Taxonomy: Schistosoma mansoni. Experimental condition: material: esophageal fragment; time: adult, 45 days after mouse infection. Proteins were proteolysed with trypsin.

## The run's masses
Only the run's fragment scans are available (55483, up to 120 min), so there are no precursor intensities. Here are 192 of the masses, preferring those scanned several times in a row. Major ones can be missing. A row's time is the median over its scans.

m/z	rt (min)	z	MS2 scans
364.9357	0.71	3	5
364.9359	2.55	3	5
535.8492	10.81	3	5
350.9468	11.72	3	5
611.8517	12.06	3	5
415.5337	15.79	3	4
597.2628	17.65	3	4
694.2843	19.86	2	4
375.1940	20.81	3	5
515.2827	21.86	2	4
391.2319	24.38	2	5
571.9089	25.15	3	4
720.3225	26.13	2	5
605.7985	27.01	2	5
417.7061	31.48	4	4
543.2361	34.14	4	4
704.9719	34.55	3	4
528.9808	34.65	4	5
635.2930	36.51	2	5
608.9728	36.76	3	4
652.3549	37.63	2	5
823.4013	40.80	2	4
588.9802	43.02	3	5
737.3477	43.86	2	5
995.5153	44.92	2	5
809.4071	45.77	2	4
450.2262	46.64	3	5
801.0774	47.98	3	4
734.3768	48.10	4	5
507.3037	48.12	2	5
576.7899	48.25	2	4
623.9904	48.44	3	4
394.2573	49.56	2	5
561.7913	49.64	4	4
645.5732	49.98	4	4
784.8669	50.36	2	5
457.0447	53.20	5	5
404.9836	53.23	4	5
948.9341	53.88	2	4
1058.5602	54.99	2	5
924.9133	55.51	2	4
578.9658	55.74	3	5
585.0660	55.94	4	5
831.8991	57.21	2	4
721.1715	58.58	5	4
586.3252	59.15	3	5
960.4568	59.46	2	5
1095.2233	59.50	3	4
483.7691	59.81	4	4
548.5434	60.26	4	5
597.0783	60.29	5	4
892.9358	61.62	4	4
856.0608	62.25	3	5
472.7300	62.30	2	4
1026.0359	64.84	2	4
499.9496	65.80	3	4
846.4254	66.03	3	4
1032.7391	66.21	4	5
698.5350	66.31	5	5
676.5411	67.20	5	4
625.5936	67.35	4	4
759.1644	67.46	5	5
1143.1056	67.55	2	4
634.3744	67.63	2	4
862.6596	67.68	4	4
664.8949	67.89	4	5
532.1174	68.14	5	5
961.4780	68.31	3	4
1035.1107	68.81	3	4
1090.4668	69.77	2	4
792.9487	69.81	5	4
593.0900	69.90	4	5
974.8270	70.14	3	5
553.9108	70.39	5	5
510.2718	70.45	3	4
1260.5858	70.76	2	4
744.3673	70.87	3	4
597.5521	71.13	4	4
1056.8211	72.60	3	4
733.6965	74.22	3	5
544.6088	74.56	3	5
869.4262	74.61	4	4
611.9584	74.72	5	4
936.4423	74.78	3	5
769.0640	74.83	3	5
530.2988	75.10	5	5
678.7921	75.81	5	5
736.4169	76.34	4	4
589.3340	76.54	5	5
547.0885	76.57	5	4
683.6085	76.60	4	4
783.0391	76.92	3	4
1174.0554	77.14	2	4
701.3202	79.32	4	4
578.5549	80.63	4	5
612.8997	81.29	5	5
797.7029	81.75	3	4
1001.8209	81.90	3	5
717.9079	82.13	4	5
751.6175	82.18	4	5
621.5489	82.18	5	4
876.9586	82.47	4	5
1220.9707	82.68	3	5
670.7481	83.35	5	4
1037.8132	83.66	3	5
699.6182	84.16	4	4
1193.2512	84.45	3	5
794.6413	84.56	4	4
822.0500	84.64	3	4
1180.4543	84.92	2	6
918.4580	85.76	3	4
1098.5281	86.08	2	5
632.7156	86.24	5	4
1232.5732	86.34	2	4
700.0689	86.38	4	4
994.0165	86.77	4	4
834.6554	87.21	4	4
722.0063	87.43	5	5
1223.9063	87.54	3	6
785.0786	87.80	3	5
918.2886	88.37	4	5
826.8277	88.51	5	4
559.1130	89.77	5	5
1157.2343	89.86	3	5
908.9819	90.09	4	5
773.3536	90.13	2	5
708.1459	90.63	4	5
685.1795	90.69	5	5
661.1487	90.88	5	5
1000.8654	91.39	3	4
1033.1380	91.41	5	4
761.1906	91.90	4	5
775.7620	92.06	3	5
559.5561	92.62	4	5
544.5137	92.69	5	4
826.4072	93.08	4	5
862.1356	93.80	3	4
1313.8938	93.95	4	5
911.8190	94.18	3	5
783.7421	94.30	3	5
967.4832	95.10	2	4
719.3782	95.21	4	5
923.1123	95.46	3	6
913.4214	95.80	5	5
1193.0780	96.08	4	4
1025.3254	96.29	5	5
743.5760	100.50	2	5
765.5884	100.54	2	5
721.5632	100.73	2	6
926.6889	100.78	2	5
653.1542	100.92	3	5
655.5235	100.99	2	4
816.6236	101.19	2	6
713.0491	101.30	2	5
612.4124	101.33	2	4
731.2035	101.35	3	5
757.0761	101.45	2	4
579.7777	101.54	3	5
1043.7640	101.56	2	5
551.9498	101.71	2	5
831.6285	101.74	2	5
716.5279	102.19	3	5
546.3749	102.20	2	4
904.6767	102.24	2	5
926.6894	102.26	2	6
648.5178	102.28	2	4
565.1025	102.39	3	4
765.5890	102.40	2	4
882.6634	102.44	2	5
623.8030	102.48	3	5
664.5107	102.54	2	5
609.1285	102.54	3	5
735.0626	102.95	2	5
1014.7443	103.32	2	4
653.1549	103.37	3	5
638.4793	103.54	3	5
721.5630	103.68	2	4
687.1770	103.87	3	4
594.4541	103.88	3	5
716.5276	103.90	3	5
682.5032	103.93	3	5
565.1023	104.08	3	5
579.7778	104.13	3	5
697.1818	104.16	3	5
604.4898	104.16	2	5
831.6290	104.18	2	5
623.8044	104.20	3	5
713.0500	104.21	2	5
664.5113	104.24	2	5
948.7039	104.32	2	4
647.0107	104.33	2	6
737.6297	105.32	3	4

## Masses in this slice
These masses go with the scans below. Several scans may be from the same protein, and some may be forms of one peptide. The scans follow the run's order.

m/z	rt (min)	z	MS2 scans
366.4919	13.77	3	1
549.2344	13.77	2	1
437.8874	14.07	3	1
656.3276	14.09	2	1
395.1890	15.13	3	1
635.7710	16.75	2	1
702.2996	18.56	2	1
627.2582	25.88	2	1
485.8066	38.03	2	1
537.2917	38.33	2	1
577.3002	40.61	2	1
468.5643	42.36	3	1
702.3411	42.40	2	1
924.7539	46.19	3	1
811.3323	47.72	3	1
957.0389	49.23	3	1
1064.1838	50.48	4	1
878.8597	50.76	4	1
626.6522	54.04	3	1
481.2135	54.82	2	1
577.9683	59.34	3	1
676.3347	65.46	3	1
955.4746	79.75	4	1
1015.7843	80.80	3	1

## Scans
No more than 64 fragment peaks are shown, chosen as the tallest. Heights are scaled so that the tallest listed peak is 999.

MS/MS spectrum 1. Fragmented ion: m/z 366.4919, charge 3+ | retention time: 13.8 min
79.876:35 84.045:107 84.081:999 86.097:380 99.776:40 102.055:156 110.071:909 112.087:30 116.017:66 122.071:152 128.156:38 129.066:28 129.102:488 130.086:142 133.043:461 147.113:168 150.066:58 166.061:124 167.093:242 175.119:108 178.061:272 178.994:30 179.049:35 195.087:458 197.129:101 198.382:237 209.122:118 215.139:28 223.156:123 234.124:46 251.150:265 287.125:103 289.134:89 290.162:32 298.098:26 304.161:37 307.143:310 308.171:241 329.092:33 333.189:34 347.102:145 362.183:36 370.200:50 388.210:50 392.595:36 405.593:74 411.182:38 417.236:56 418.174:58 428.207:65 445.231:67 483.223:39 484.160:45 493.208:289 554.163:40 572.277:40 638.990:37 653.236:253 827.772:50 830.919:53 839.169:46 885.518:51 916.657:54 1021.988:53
Candidate: GHLHC[Carbamidomethyl]GEC[Carbamidomethyl]K [0.99]
From: Integrin beta (beta-Int1, E7BBC0)
Peak labels: imm. E-H2O (84.045); imm. K-NH3 (84.081); imm. L/I (86.097); imm. E (102.055); imm. H (110.071); y1-H2O (129.102); y1-NH3 (130.086); imm. C(cam) (133.043); y1 (147.113); a2 (167.093); b2 (195.087); y2-H2O (289.134); b3-H2O (290.162); y2 (307.143); b3 (308.171); C[Carbamidomethyl]GE-H2O internal (329.092); C[Carbamidomethyl]GE internal (347.102); HLH internal (388.210); LHC[Carbamidomethyl] internal (411.182); a4 (417.236); y3-H2O (418.174); b4 (445.231); HC[Carbamidomethyl]GE internal (484.160); y4 (493.208); y5 (653.236)

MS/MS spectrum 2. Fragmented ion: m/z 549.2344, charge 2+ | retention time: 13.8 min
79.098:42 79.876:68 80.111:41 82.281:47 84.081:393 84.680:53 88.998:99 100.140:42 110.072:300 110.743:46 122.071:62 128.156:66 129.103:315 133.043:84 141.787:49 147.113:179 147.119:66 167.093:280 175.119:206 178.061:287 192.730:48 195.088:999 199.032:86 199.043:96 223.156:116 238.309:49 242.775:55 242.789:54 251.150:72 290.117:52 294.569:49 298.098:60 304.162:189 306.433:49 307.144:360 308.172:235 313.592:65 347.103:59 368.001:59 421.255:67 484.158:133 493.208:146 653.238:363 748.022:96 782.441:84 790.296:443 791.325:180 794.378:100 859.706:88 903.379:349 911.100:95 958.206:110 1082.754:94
The same neutral mass as scan 1, in a different charge state and at about the same time. Recurring here: that scan's b2, b3, y1, y2, y4 and y5.
Candidate: GHLHC[Carbamidomethyl]GEC[Carbamidomethyl]K [0.99]
From: Integrin beta (beta-Int1, E7BBC0)
Peak labels: imm. K-NH3 (84.081); imm. H (110.072); y1-H2O (129.103); imm. C(cam) (133.043); y1 (147.113); a2 (167.093); b2 (195.088); HL-CO internal (223.156); HL internal (251.150); y2-NH3 (290.117); HC[Carbamidomethyl] internal (298.098); y2 (307.144); b3 (308.172); C[Carbamidomethyl]GE internal (347.103); HC[Carbamidomethyl]GE internal (484.158); y4 (493.208); y5 (653.238); y6 (790.296); b7 (791.325); y7 (903.379)

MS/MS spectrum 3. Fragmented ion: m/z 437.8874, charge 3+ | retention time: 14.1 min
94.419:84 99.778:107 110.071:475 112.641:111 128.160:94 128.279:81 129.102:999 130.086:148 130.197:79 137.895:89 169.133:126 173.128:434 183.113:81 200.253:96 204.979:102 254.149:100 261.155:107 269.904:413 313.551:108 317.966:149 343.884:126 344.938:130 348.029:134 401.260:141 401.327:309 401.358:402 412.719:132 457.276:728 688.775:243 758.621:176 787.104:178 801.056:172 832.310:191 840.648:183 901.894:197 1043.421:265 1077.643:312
Candidate: KTVC[Carbamidomethyl]NDHPVGGK [0.60]
From: Integrin beta (beta-Int1, E7BBC0), if the peptide is right
Peak labels: imm. H (110.071); y1-H2O (129.102); y1-NH3 (130.086); y3 (261.155); y5 (457.276)

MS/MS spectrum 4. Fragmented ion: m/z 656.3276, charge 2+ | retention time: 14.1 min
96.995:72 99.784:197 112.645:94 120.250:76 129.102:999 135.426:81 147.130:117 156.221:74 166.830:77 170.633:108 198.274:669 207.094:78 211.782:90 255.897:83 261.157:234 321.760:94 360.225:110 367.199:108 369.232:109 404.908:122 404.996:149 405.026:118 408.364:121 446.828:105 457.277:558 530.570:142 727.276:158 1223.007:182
Candidate: KTVC[Carbamidomethyl]NDHPVGGK [0.90]
From: Integrin beta (beta-Int1, E7BBC0)
Peak labels: y1-H2O (129.102); y3 (261.157); y4 (360.225); y5 (457.277)

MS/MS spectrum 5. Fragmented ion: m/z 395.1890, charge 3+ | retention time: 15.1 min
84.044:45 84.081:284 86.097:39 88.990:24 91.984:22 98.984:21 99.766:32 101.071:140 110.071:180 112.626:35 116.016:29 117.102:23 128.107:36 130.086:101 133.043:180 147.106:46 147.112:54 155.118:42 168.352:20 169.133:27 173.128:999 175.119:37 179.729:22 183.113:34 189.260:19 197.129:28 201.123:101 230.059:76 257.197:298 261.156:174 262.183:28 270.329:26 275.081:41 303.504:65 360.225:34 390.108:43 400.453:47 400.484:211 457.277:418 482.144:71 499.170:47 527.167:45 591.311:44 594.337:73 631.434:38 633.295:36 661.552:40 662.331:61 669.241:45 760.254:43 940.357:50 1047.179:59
Relative to scan 4, the neutral mass is about 128.10 Da lighter. Recurring here: that scan's y3, y4 and y5.
Candidate: TVC[Carbamidomethyl]NDHPVGGK [0.99]
From: Integrin beta (beta-Int1, E7BBC0)
Peak labels: imm. K-NH3 (84.081); imm. H (110.071); y1-NH3 (130.086); imm. C(cam) (133.043); y1 (147.112); PV-CO internal (169.133); a2 (173.128); b2-H2O (183.113); PV internal (197.129); b2 (201.123); y3 (261.156); C[Carbamidomethyl]N internal (275.081); y4 (360.225); C[Carbamidomethyl]ND internal (390.108); y5 (457.277); C[Carbamidomethyl]NDH internal (527.167); y6 (594.337)

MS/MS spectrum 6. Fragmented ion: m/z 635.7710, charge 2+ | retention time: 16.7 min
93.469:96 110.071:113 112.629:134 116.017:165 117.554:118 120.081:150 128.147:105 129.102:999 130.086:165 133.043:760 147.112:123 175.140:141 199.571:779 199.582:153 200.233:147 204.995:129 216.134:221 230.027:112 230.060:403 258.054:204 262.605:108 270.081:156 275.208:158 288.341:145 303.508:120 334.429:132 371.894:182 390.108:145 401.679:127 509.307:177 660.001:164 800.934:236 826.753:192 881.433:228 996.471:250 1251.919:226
Candidate: C[Carbamidomethyl]NDENEFSKK [0.99]
From: Integrin beta (beta-Int1, E7BBC0)
Peak labels: imm. F (120.081); y1-H2O (129.102); y1-NH3 (130.086); a1 (133.043); y1 (147.112); b2-NH3 (258.054); y2 (275.208); b3 (390.108); y4 (509.307); y7 (881.433); y8 (996.471)

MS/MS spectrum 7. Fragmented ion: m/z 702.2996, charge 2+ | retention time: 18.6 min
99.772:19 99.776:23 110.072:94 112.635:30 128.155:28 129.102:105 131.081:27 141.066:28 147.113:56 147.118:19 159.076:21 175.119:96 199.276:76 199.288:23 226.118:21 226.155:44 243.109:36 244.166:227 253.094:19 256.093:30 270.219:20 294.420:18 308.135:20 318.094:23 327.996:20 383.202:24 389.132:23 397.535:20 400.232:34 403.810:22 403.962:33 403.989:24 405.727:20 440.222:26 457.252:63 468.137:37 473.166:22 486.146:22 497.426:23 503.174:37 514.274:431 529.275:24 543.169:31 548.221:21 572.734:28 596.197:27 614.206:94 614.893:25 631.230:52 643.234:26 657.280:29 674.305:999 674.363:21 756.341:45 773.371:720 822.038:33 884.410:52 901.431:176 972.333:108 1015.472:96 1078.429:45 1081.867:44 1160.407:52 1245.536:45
Candidate: ASDDNQVC[Carbamidomethyl]GGPQR [0.99]
From: Integrin beta (beta-Int1, E7BBC0)
Peak labels: a2 (131.081); b2-H2O (141.066); b2 (159.076); y1 (175.119); PQ internal (226.118); NQ internal (243.109); b3-H2O (256.093); SDD internal (318.094); y3-NH3 (383.202); b4 (389.132); y3 (400.232); y4-NH3 (440.222); y4 (457.252); DDNQ internal (473.166); b5-NH3 (486.146); b5 (503.174); y5 (514.274); b6-NH3 (614.206); b6 (631.230); y6-NH3 (657.280); y6 (674.305); y7-NH3 (756.341); y7 (773.371); y8-NH3 (884.410); y8 (901.431); y9 (1015.472); y11 (1245.536)

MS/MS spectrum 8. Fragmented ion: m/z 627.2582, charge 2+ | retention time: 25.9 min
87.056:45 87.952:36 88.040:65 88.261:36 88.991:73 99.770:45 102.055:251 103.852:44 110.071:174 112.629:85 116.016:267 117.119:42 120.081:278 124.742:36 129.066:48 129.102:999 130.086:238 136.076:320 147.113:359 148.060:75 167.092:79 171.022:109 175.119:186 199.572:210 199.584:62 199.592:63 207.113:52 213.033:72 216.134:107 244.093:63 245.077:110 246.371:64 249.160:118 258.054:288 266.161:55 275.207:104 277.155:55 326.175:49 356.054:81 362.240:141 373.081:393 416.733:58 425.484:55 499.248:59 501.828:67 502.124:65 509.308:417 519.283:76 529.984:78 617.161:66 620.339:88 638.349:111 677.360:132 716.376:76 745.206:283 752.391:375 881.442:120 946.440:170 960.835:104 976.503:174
Against scan 6, this peptide measures about 17.03 Da lighter. The peaks in common include scan 6's y1, y2, y4 and y7. Shifted by that mass: that scan's b3 to 373.081.
Candidate: C[Carbamidomethyl]N[Ammonia-loss]DENEFSKK [0.75]
From: Integrin beta (beta-Int1, E7BBC0), if the peptide is right
Peak labels: imm. N (87.056); imm. D (88.040); imm. E (102.055); imm. F (120.081); y1-H2O (129.102); y1-NH3 (130.086); y1 (147.113); b2 (258.054); y2 (275.207); b3-NH3 (356.054); y3 (362.240); b3 (373.081); b4 (502.124); y4 (509.308); y5-H2O (620.339); y5 (638.349); b6 (745.206); y6 (752.391); y7 (881.442)

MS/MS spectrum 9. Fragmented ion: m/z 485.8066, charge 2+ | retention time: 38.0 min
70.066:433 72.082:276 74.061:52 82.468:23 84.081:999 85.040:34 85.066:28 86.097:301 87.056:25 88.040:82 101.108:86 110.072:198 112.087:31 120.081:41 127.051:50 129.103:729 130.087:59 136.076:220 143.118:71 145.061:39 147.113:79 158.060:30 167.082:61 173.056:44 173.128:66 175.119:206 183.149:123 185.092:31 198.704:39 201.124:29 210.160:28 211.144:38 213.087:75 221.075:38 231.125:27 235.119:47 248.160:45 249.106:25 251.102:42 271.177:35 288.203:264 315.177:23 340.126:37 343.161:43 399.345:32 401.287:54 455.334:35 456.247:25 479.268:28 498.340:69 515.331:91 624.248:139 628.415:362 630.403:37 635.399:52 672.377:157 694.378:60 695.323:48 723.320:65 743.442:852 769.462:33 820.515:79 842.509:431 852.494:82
Candidate: KVDLNIIR [0.99]
From: Integrin beta (beta-Int1, E7BBC0)
Peak labels: imm. V (72.082); imm. K-NH3 (84.081); imm. L/I (86.097); imm. N (87.056); imm. D (88.040); a1 (101.108); imm. R-NH3 (112.087); y1 (175.119); b2-H2O (210.160); b2-NH3 (211.144); y2-NH3 (271.177); y2 (288.203); DLN internal (343.161); y3 (401.287); DLNI internal (456.247); y4 (515.331); y5 (628.415); y6 (743.442); y7 (842.509)

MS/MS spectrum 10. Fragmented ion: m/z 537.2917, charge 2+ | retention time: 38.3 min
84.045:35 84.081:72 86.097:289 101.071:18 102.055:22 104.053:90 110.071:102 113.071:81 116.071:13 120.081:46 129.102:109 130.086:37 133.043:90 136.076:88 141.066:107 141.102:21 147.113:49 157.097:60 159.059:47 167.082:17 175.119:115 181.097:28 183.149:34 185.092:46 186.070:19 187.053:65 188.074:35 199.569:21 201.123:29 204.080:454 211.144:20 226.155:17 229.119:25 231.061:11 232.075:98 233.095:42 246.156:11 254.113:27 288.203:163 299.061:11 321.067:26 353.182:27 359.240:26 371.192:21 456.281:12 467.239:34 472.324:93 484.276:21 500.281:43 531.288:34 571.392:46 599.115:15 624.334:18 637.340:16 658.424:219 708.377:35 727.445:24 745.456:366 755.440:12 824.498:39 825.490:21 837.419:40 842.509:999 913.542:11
Candidate: C[Carbamidomethyl]APSSVLLAR [0.99]
From: Integrin beta (beta-Int1, E7BBC0)
Peak labels: imm. L/I (86.097); a1 (133.043); PS-CO internal (157.097); PS-H2O internal (167.082); y1 (175.119); PS internal (185.092); a2 (204.080); b2 (232.075); y2 (246.156); y3 (359.240); PSSV internal (371.192); y4 (472.324); PSSVL internal (484.276); y5 (571.392); y6 (658.424); y7-H2O (727.445); y7 (745.456); y8-H2O (824.498); y8-NH3 (825.490); y8 (842.509); y9 (913.542)

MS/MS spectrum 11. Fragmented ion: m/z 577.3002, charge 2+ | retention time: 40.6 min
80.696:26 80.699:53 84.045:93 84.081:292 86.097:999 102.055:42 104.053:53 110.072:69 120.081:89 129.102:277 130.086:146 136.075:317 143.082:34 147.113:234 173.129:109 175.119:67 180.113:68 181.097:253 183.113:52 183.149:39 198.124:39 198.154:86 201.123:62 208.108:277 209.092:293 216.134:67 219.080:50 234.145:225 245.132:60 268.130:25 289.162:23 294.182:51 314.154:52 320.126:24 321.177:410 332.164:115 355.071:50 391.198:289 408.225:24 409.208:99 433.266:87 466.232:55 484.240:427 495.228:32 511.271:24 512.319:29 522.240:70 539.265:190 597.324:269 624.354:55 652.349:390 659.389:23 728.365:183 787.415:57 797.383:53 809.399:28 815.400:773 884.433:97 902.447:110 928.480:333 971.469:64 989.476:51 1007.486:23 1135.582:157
Candidate: QPISMIYSSK [0.99]
From: Integrin beta (beta-Int1, E7BBC0)
Peak labels: imm. Q-NH3 (84.045); imm. K-NH3 (84.081); imm. L/I (86.097); imm. M (104.053); y1-H2O (129.102); y1-NH3 (130.086); imm. Y (136.075); y1 (147.113); IS-CO internal (173.129); IS-H2O internal (183.113); a2 (198.124); IS internal (201.123); b2-H2O (208.108); b2-NH3 (209.092); y2-H2O (216.134); SM internal (219.080); y2 (234.145); MI internal (245.132); ISM-H2O internal (314.154); y3 (321.177); ISM internal (332.164); b4-H2O (408.225); b4-NH3 (409.208); y4-H2O (466.232); y4 (484.240); SMIY internal (495.228); b5-H2O (539.265); y5 (597.324); b6-H2O (652.349); y6 (728.365); y7-H2O (797.383); y7 (815.400); b8-H2O (902.447); y8 (928.480); b9-H2O (989.476); b9 (1007.486)

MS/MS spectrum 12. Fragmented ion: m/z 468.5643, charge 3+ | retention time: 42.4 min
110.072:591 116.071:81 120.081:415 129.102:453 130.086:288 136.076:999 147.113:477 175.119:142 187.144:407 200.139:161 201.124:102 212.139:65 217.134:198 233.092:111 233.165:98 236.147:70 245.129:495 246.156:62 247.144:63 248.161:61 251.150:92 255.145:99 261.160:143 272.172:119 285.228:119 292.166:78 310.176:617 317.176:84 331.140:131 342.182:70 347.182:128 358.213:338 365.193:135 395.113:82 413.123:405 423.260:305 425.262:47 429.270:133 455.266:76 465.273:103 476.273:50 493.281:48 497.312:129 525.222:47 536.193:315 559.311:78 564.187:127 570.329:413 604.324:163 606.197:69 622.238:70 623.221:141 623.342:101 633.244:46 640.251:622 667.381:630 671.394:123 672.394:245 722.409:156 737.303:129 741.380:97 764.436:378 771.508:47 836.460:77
Candidate: NLHC[Carbamidomethyl]DPPFLYK [0.99]
From: Integrin beta (beta-Int1, E7BBC0)
Peak labels: imm. H (110.072); imm. F (120.081); y1-H2O (129.102); y1-NH3 (130.086); imm. Y (136.076); y1 (147.113); a2 (200.139); PF-CO internal (217.134); FL-CO internal (233.165); PF internal (245.129); LH internal (251.150); FL internal (261.160); y2-H2O (292.166); y2 (310.176); PPF internal (342.182); b3-H2O (347.182); PFL internal (358.213); b3 (365.193); HC[Carbamidomethyl]D internal (413.123); y3 (423.260); PPFL internal (455.266); b4 (525.222); y4 (570.329); b5-H2O (622.238); b5-NH3 (623.221); b5 (640.251); y5 (667.381); b6 (737.303); y6 (764.436)

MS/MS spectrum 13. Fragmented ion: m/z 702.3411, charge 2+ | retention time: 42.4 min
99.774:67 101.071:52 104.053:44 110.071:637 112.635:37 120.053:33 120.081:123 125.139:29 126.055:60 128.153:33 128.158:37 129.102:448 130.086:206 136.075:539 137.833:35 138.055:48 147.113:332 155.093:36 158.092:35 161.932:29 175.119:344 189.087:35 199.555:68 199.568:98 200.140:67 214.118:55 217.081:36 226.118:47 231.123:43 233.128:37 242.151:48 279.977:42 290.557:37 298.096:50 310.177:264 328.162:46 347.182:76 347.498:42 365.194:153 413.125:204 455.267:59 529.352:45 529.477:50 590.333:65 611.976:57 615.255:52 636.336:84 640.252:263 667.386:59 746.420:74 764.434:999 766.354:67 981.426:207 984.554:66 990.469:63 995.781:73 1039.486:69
Same neutral mass as scan 12, in a different charge state and at about the same time. The peaks in common include that scan's b3, b5, y1, y2, y5 and y6.
Candidate: NLHC[Carbamidomethyl]DPPFLYK [0.99]
From: Integrin beta (beta-Int1, E7BBC0)
Peak labels: imm. H (110.071); imm. F (120.081); y1-H2O (129.102); y1-NH3 (130.086); imm. Y (136.075); y1 (147.113); a2 (200.140); HC[Carbamidomethyl] internal (298.096); y2 (310.177); b3-H2O (347.182); b3 (365.194); HC[Carbamidomethyl]D internal (413.125); PPFL internal (455.267); b5 (640.252); y5 (667.386); y6 (764.434); b8 (981.426); y8 (1039.486)

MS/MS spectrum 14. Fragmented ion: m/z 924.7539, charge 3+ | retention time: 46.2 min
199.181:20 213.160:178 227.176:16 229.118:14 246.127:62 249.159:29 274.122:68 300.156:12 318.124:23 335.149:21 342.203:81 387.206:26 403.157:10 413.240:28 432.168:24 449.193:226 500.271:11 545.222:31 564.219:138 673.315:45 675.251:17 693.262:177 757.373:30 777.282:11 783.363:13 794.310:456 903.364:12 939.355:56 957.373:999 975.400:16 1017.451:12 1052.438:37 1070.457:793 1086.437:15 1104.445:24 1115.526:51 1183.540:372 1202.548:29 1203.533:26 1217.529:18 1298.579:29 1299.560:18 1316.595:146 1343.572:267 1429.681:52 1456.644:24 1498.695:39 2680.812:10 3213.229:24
Candidate: LVEASEQKDDSNLC[Carbamidomethyl]IIYTEDNC[Carbamidomethyl]R [0.99]
From: Integrin beta (beta-Int1, E7BBC0)
Peak labels: II-CO internal (199.181); b2 (213.160); II internal (227.176); VE internal (229.118); LC[Carbamidomethyl]-CO internal (246.127); LC[Carbamidomethyl] internal (274.122); VEA internal (300.156); y2-NH3 (318.124); y2 (335.149); b3 (342.203); LC[Carbamidomethyl]I internal (387.206); b4 (413.240); y3-NH3 (432.168); y3 (449.193); b5 (500.271); y4 (564.219); y5-H2O (675.251); y5 (693.262); b7 (757.373); y6-NH3 (777.282); y6 (794.310); y7-H2O (939.355); y7 (957.373); y8-H2O (1052.438); y8 (1070.457); b10 (1115.526); y9 (1183.540); b11 (1202.548); b12-H2O (1298.579); b22(2+) (1299.560); b12 (1316.595); y10 (1343.572); b13 (1429.681); y11 (1456.644)

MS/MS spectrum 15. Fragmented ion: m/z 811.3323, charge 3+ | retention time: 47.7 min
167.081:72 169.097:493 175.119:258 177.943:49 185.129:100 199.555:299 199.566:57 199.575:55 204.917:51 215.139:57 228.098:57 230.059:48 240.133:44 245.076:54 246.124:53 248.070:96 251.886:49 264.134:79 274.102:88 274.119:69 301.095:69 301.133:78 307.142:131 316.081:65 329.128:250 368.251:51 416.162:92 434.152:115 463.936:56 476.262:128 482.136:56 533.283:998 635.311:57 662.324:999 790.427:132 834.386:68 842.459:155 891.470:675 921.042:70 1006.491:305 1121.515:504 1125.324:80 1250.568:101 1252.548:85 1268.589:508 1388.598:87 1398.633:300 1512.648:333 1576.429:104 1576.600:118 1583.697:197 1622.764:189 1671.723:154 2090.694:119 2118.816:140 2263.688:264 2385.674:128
Candidate: PAC[Carbamidomethyl]SWC[Carbamidomethyl]SADEFDDTKEGPGFR [0.99]
From: Integrin beta (beta-Int1, E7BBC0)
Peak labels: b2 (169.097); y1 (175.119); C[Carbamidomethyl]S-H2O internal (230.059); DE internal (245.076); SW-CO internal (246.124); C[Carbamidomethyl]S internal (248.070); SAD internal (274.102); SW internal (274.119); a3 (301.133); b3 (329.128); b4 (416.162); C[Carbamidomethyl]SW internal (434.152); y4 (476.262); y5 (533.283); y6 (662.324); y7 (790.427); y8 (891.470); y9 (1006.491); y10 (1121.515); y11-H2O (1250.568); y11 (1268.589); y13 (1512.648); y14 (1583.697)

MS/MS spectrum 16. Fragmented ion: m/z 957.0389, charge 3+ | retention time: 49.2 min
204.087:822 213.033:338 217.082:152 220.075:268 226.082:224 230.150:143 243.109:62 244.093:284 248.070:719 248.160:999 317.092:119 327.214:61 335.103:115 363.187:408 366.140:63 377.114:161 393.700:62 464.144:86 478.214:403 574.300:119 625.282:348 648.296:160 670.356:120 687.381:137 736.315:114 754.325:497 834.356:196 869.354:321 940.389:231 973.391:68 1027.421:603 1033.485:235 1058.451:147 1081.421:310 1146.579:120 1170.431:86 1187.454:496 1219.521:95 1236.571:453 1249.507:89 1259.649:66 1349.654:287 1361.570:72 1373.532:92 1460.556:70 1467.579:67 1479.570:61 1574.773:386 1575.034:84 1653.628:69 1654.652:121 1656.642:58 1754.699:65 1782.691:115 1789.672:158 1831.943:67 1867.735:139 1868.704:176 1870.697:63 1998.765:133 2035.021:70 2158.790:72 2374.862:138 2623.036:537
Candidate: SC[Carbamidomethyl]SEC[Carbamidomethyl]MGIRPAC[Carbamidomethyl]SWC[Carbamidomethyl]SADEFDDTK [0.99]
From: Integrin beta (beta-Int1, E7BBC0)
Peak labels: SE internal (217.082); a2 (220.075); y2-H2O (230.150); b2 (248.070); y2 (248.160); b3-H2O (317.092); GIR internal (327.214); b3 (335.103); y3 (363.187); C[Carbamidomethyl]SE internal (377.114); b4 (464.144); y4 (478.214); y5 (625.282); y6-H2O (736.315); y6 (754.325); y7 (869.354); y8 (940.389); y9 (1027.421); b9 (1081.421); y10-NH3 (1170.431); y10 (1187.454); b11 (1249.507); y11 (1373.532); y12 (1460.556); b20-NH3 (2374.862)

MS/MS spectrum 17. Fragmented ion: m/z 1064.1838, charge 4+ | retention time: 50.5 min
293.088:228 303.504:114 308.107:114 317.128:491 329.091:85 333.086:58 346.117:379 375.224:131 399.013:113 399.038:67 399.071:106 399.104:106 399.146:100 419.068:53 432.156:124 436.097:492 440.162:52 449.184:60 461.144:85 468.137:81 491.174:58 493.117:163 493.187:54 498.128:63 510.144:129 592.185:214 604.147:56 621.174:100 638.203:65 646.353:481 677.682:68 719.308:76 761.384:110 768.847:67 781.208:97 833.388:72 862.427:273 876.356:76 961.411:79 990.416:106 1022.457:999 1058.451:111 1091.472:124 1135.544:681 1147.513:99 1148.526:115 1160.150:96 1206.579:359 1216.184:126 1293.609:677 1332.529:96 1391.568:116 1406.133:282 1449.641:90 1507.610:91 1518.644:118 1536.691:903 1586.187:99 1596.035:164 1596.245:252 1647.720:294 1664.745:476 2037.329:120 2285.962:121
Candidate: GVC[Carbamidomethyl]DC[Carbamidomethyl]GQC[Carbamidomethyl]FC[Carbamidomethyl]NSGYTGHLC[Carbamidomethyl]NEIQGGESALC[Carbamidomethyl]TDRDVEK [0.90]
From: Integrin beta (beta-Int1, E7BBC0)
Peak labels: C[Carbamidomethyl]F internal (308.107); b3 (317.128); DC[Carbamidomethyl]G internal (333.086); C[Carbamidomethyl]GQ internal (346.117); y3 (375.224); b4 (432.156); C[Carbamidomethyl]DC[Carbamidomethyl] internal (436.097); DC[Carbamidomethyl]GQ internal (461.144); C[Carbamidomethyl]FC[Carbamidomethyl] internal (468.137); C[Carbamidomethyl]DC[Carbamidomethyl]G internal (493.117); GQC[Carbamidomethyl]F internal (493.187); b5 (592.185); y5 (646.353); y6 (761.384); y14(2+) (768.847); y7 (862.427); y8 (1022.457); y9 (1135.544); y20(2+) (1147.513); y10 (1206.579); y11 (1293.609); y14 (1536.691); y15-NH3 (1647.720); y15 (1664.745)

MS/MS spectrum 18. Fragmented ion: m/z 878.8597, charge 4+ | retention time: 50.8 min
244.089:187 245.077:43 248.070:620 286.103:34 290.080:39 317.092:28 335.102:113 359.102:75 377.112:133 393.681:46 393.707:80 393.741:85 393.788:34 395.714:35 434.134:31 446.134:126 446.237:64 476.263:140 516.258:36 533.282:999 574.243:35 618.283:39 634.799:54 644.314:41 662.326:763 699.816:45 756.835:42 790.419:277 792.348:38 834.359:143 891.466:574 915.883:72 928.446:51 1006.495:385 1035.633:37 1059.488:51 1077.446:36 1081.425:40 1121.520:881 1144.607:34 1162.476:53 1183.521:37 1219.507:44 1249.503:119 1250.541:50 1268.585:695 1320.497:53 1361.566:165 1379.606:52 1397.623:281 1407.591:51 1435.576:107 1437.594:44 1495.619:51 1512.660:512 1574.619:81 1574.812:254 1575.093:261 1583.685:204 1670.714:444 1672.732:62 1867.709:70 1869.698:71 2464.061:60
Against scan 16, the neutral mass is about 643.31 Da heavier. Shared peaks include scan 16's b2, b3, b9 and b11. Moved by the same mass: scan 16's y2 to 891.466 (y8 here), y3 to 1006.495 (y9 here), y4 to 1121.520 (y10 here), y5 to 1268.585 (y11 here), y6 to 1397.623 (y12 here).
Candidate: SC[Carbamidomethyl]SEC[Carbamidomethyl]MGIRPAC[Carbamidomethyl]SWC[Carbamidomethyl]SADEFDDTKEGPGFR [0.99]
From: Integrin beta (beta-Int1, E7BBC0)
Peak labels: DE internal (245.077); b2 (248.070); EC[Carbamidomethyl] internal (290.080); b3-H2O (317.092); b3 (335.102); C[Carbamidomethyl]SE-H2O internal (359.102); C[Carbamidomethyl]SE internal (377.112); y7(2+) (395.714); C[Carbamidomethyl]SAD internal (434.134); b4-H2O (446.134); y8(2+) (446.237); y4 (476.263); y5-NH3 (516.258); y5 (533.282); y11(2+) (634.799); y6-H2O (644.314); y6 (662.326); y13(2+) (756.835); y7 (790.419); y14(2+) (792.348); y8 (891.466); y16(2+) (915.883); y9 (1006.495); b9 (1081.425); y10 (1121.520); b11 (1249.503); y11 (1268.585); y24(2+) (1379.606); y12 (1397.623); y13 (1512.660); y14 (1583.685); y15 (1670.714)

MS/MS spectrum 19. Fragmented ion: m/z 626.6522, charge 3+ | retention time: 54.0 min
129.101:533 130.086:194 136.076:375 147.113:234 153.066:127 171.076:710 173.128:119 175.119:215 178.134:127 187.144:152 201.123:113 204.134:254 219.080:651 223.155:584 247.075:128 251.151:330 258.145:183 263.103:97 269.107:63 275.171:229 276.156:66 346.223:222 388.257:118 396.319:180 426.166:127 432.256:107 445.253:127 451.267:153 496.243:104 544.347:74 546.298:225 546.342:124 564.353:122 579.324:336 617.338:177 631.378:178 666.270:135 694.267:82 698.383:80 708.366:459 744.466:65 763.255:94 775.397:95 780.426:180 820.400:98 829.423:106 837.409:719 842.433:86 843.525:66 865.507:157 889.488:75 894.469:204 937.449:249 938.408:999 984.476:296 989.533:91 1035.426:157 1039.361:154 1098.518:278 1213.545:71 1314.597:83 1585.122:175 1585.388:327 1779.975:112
Candidate: HILSLTDNFEEFREK [0.99]
From: Integrin beta (beta-Int1, E7BBC0)
Peak labels: y1-H2O (129.101); y1-NH3 (130.086); y1 (147.113); a2 (223.155); b2 (251.151); y2-H2O (258.145); y2 (276.156); b3-H2O (346.223); y3 (432.256); b4 (451.267); b5-H2O (546.342); b5 (564.353); y4 (579.324); y5 (708.366); b7 (780.426); y6 (837.409); b8 (894.469); y7 (984.476); y8 (1098.518); y9 (1213.545); y10 (1314.597)

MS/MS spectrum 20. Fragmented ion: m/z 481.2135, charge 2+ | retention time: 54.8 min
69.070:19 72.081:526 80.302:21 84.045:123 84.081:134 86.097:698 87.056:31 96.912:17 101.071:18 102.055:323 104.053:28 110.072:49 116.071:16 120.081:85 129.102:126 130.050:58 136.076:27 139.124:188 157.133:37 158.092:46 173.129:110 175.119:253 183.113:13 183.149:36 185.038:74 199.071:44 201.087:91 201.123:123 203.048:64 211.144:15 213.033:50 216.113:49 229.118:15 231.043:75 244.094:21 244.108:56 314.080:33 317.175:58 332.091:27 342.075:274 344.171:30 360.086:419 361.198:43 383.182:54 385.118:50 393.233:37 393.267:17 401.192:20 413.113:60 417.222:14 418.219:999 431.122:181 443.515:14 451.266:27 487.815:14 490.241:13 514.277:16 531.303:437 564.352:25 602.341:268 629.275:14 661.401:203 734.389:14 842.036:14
Candidate: C[Pyro-carbamidomethyl]SEAIGWR [0.75]
From: Integrin beta (beta-Int1, E7BBC0), if the peptide is right
Peak labels: imm. E-H2O (84.045); imm. L/I (86.097); imm. E (102.055); y1-NH3 (158.092); y1 (175.119); EA internal (201.087); a2 (203.048); b2-H2O (213.033); GW-CO internal (216.113); b2 (231.043); GW internal (244.108); a3 (332.091); b3-H2O (342.075); y2-NH3 (344.171); b3 (360.086); y2 (361.198); y3-NH3 (401.192); b4-H2O (413.113); y3 (418.219); b4 (431.122); y4-NH3 (514.277); y4 (531.303); y5 (602.341)

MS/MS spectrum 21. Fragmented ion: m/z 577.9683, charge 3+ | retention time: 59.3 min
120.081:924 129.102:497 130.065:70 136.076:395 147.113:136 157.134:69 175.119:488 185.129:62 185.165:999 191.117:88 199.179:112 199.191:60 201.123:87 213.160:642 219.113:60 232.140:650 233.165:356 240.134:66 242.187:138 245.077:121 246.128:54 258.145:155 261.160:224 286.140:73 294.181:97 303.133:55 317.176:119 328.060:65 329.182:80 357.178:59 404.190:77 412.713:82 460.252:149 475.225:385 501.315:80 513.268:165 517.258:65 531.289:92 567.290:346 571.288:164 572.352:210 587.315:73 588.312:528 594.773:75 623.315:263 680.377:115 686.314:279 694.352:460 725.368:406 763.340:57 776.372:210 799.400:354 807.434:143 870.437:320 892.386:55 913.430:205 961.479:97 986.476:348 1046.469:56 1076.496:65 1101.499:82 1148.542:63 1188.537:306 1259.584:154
Candidate: IVLFASDGGFHLAGDGR [0.99]
From: Integrin beta (beta-Int1, E7BBC0)
Peak labels: imm. F (120.081); LA-CO internal (157.134); y1 (175.119); LA internal (185.129); a2 (185.165); FA-CO internal (191.117); b2 (213.160); FA internal (219.113); y2 (232.140); LF-CO internal (233.165); LF internal (261.160); LAGD internal (357.178); y4 (404.190); y5 (475.225); y6-NH3 (571.288); y6 (588.312); y12(2+) (594.773); y7 (725.368); y10 (986.476); y11 (1101.499); y12 (1188.537); y13 (1259.584)

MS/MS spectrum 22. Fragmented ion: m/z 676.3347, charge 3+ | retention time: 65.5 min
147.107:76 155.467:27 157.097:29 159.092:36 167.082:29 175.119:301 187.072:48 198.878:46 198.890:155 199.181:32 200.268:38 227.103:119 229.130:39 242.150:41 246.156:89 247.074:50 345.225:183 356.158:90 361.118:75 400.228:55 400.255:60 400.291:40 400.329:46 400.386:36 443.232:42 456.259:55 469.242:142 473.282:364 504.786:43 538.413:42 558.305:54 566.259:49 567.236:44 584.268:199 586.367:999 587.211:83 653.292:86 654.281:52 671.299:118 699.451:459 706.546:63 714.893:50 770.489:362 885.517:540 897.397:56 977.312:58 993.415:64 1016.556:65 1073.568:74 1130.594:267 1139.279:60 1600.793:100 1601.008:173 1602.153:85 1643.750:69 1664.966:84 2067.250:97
Candidate: PSGNLDSPEGGMDALLQVAR [0.99]
From: Integrin beta (beta-Int1, E7BBC0)
Peak labels: a2 (157.097); b2-H2O (167.082); y1 (175.119); EG internal (187.072); PE internal (227.103); y2-NH3 (229.130); LQ internal (242.150); y2 (246.156); MD internal (247.074); y3 (345.225); b4 (356.158); GGMD internal (361.118); y4-NH3 (456.259); b5 (469.242); y4 (473.282); b6-H2O (566.259); b6-NH3 (567.236); b6 (584.268); y5 (586.367); PEGGMD internal (587.211); b7-H2O (653.292); b7-NH3 (654.281); b7 (671.299); y6 (699.451); y7 (770.489); y8 (885.517); b9 (897.397); y9 (1016.556); y10 (1073.568); y11 (1130.594)

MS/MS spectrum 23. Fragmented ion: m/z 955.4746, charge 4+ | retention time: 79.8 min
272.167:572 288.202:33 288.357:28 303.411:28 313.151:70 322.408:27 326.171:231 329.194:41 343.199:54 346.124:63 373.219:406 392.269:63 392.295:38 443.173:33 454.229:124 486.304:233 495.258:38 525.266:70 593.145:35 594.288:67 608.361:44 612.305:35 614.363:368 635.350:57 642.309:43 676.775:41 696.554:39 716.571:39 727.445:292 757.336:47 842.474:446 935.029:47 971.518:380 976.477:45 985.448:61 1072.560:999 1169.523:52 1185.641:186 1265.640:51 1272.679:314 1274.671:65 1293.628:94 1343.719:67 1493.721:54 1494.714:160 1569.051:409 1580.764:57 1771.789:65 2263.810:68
Candidate: GC[Carbamidomethyl]PQSSIEDVESVLLDHGVPLDQASLTEDIQLTPR [0.90]
From: Integrin beta (beta-Int1, E7BBC0)
Peak labels: PQS internal (313.151); PLD internal (326.171); QLT internal (343.199); TED internal (346.124); y3 (373.219); b4 (443.173); PLDQ internal (454.229); y4 (486.304); PLDQA internal (525.266); y5 (614.363); PQSSIE internal (642.309); y6 (727.445); y7 (842.474); y8 (971.518); y9 (1072.560); y10 (1185.641); y11 (1272.679); y12 (1343.719)

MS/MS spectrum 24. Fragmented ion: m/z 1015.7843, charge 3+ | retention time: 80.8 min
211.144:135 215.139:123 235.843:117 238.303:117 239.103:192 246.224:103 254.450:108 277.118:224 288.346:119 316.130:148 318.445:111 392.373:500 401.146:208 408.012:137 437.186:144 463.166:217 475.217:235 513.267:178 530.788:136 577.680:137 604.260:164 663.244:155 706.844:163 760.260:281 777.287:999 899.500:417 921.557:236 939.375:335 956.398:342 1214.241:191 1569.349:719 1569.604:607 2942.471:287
Candidate: WEM[Oxidation]AENPIFESPTTNVLNPTFEENGY [0.60]
From: Integrin beta (beta-Int1, E7BBC0), if the peptide is right
Peak labels: y2 (239.103); b2 (316.130); b3 (463.166); PTFE internal (475.217); PTTNV internal (513.267); PTFEE internal (604.260); b5 (663.244); b6-NH3 (760.260); b6 (777.287); y8-NH3 (939.375); y8 (956.398)

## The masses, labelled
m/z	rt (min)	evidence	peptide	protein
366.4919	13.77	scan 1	GHLHC[Carbamidomethyl]GEC[Carbamidomethyl]K	beta-Int1
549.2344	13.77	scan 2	GHLHC[Carbamidomethyl]GEC[Carbamidomethyl]K	beta-Int1
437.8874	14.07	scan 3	KTVC[Carbamidomethyl]NDHPVGGK (uncertain)	beta-Int1, if the peptide is right
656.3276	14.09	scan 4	KTVC[Carbamidomethyl]NDHPVGGK	beta-Int1
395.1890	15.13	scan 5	TVC[Carbamidomethyl]NDHPVGGK	beta-Int1
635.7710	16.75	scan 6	C[Carbamidomethyl]NDENEFSKK	beta-Int1
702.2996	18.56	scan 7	ASDDNQVC[Carbamidomethyl]GGPQR	beta-Int1
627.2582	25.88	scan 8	C[Carbamidomethyl]N[Ammonia-loss]DENEFSKK (uncertain)	beta-Int1, if the peptide is right
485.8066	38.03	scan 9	KVDLNIIR	beta-Int1
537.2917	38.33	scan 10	C[Carbamidomethyl]APSSVLLAR	beta-Int1
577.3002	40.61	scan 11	QPISMIYSSK	beta-Int1
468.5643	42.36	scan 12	NLHC[Carbamidomethyl]DPPFLYK	beta-Int1
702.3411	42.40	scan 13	NLHC[Carbamidomethyl]DPPFLYK	beta-Int1
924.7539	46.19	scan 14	LVEASEQKDDSNLC[Carbamidomethyl]IIYTEDNC[Carbamidomethyl]R	beta-Int1
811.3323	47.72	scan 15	PAC[Carbamidomethyl]SWC[Carbamidomethyl]SADEFDDTKEGPGFR	beta-Int1
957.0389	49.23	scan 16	SC[Carbamidomethyl]SEC[Carbamidomethyl]MGIRPAC[Carbamidomethyl]SWC[Carbamidomethyl]SADEFDDTK	beta-Int1
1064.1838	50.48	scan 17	GVC[Carbamidomethyl]DC[Carbamidomethyl]GQC[Carbamidomethyl]FC[Carbamidomethyl]NSGYTGHLC[Carbamidomethyl]NEIQGGESALC[Carbamidomethyl]TDRDVEK	beta-Int1
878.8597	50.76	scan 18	SC[Carbamidomethyl]SEC[Carbamidomethyl]MGIRPAC[Carbamidomethyl]SWC[Carbamidomethyl]SADEFDDTKEGPGFR	beta-Int1
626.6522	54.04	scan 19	HILSLTDNFEEFREK	beta-Int1
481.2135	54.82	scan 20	C[Pyro-carbamidomethyl]SEAIGWR (uncertain)	beta-Int1, if the peptide is right
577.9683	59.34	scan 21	IVLFASDGGFHLAGDGR	beta-Int1
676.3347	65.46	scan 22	PSGNLDSPEGGMDALLQVAR	beta-Int1
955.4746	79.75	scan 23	GC[Carbamidomethyl]PQSSIEDVESVLLDHGVPLDQASLTEDIQLTPR	beta-Int1
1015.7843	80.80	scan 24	WEM[Oxidation]AENPIFESPTTNVLNPTFEENGY (uncertain)	beta-Int1, if the peptide is right

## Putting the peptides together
- Scans 1, 2, 4, 5, 6, 7, 9, 10, 11, 12, 13, 14, 15, 16, 17, 18, 19, 21, 22 and 23: 18 peptides of Integrin beta (beta-Int1, E7BBC0). These scans cover residues 36-110, 207-232, 238-257, 271-287, 410-430, 493-501, 571-583, 627-663, 705-714, 739-761 and 777-784 of its 865 residues. Scans 3, 8, 20 and 24 may belong here too.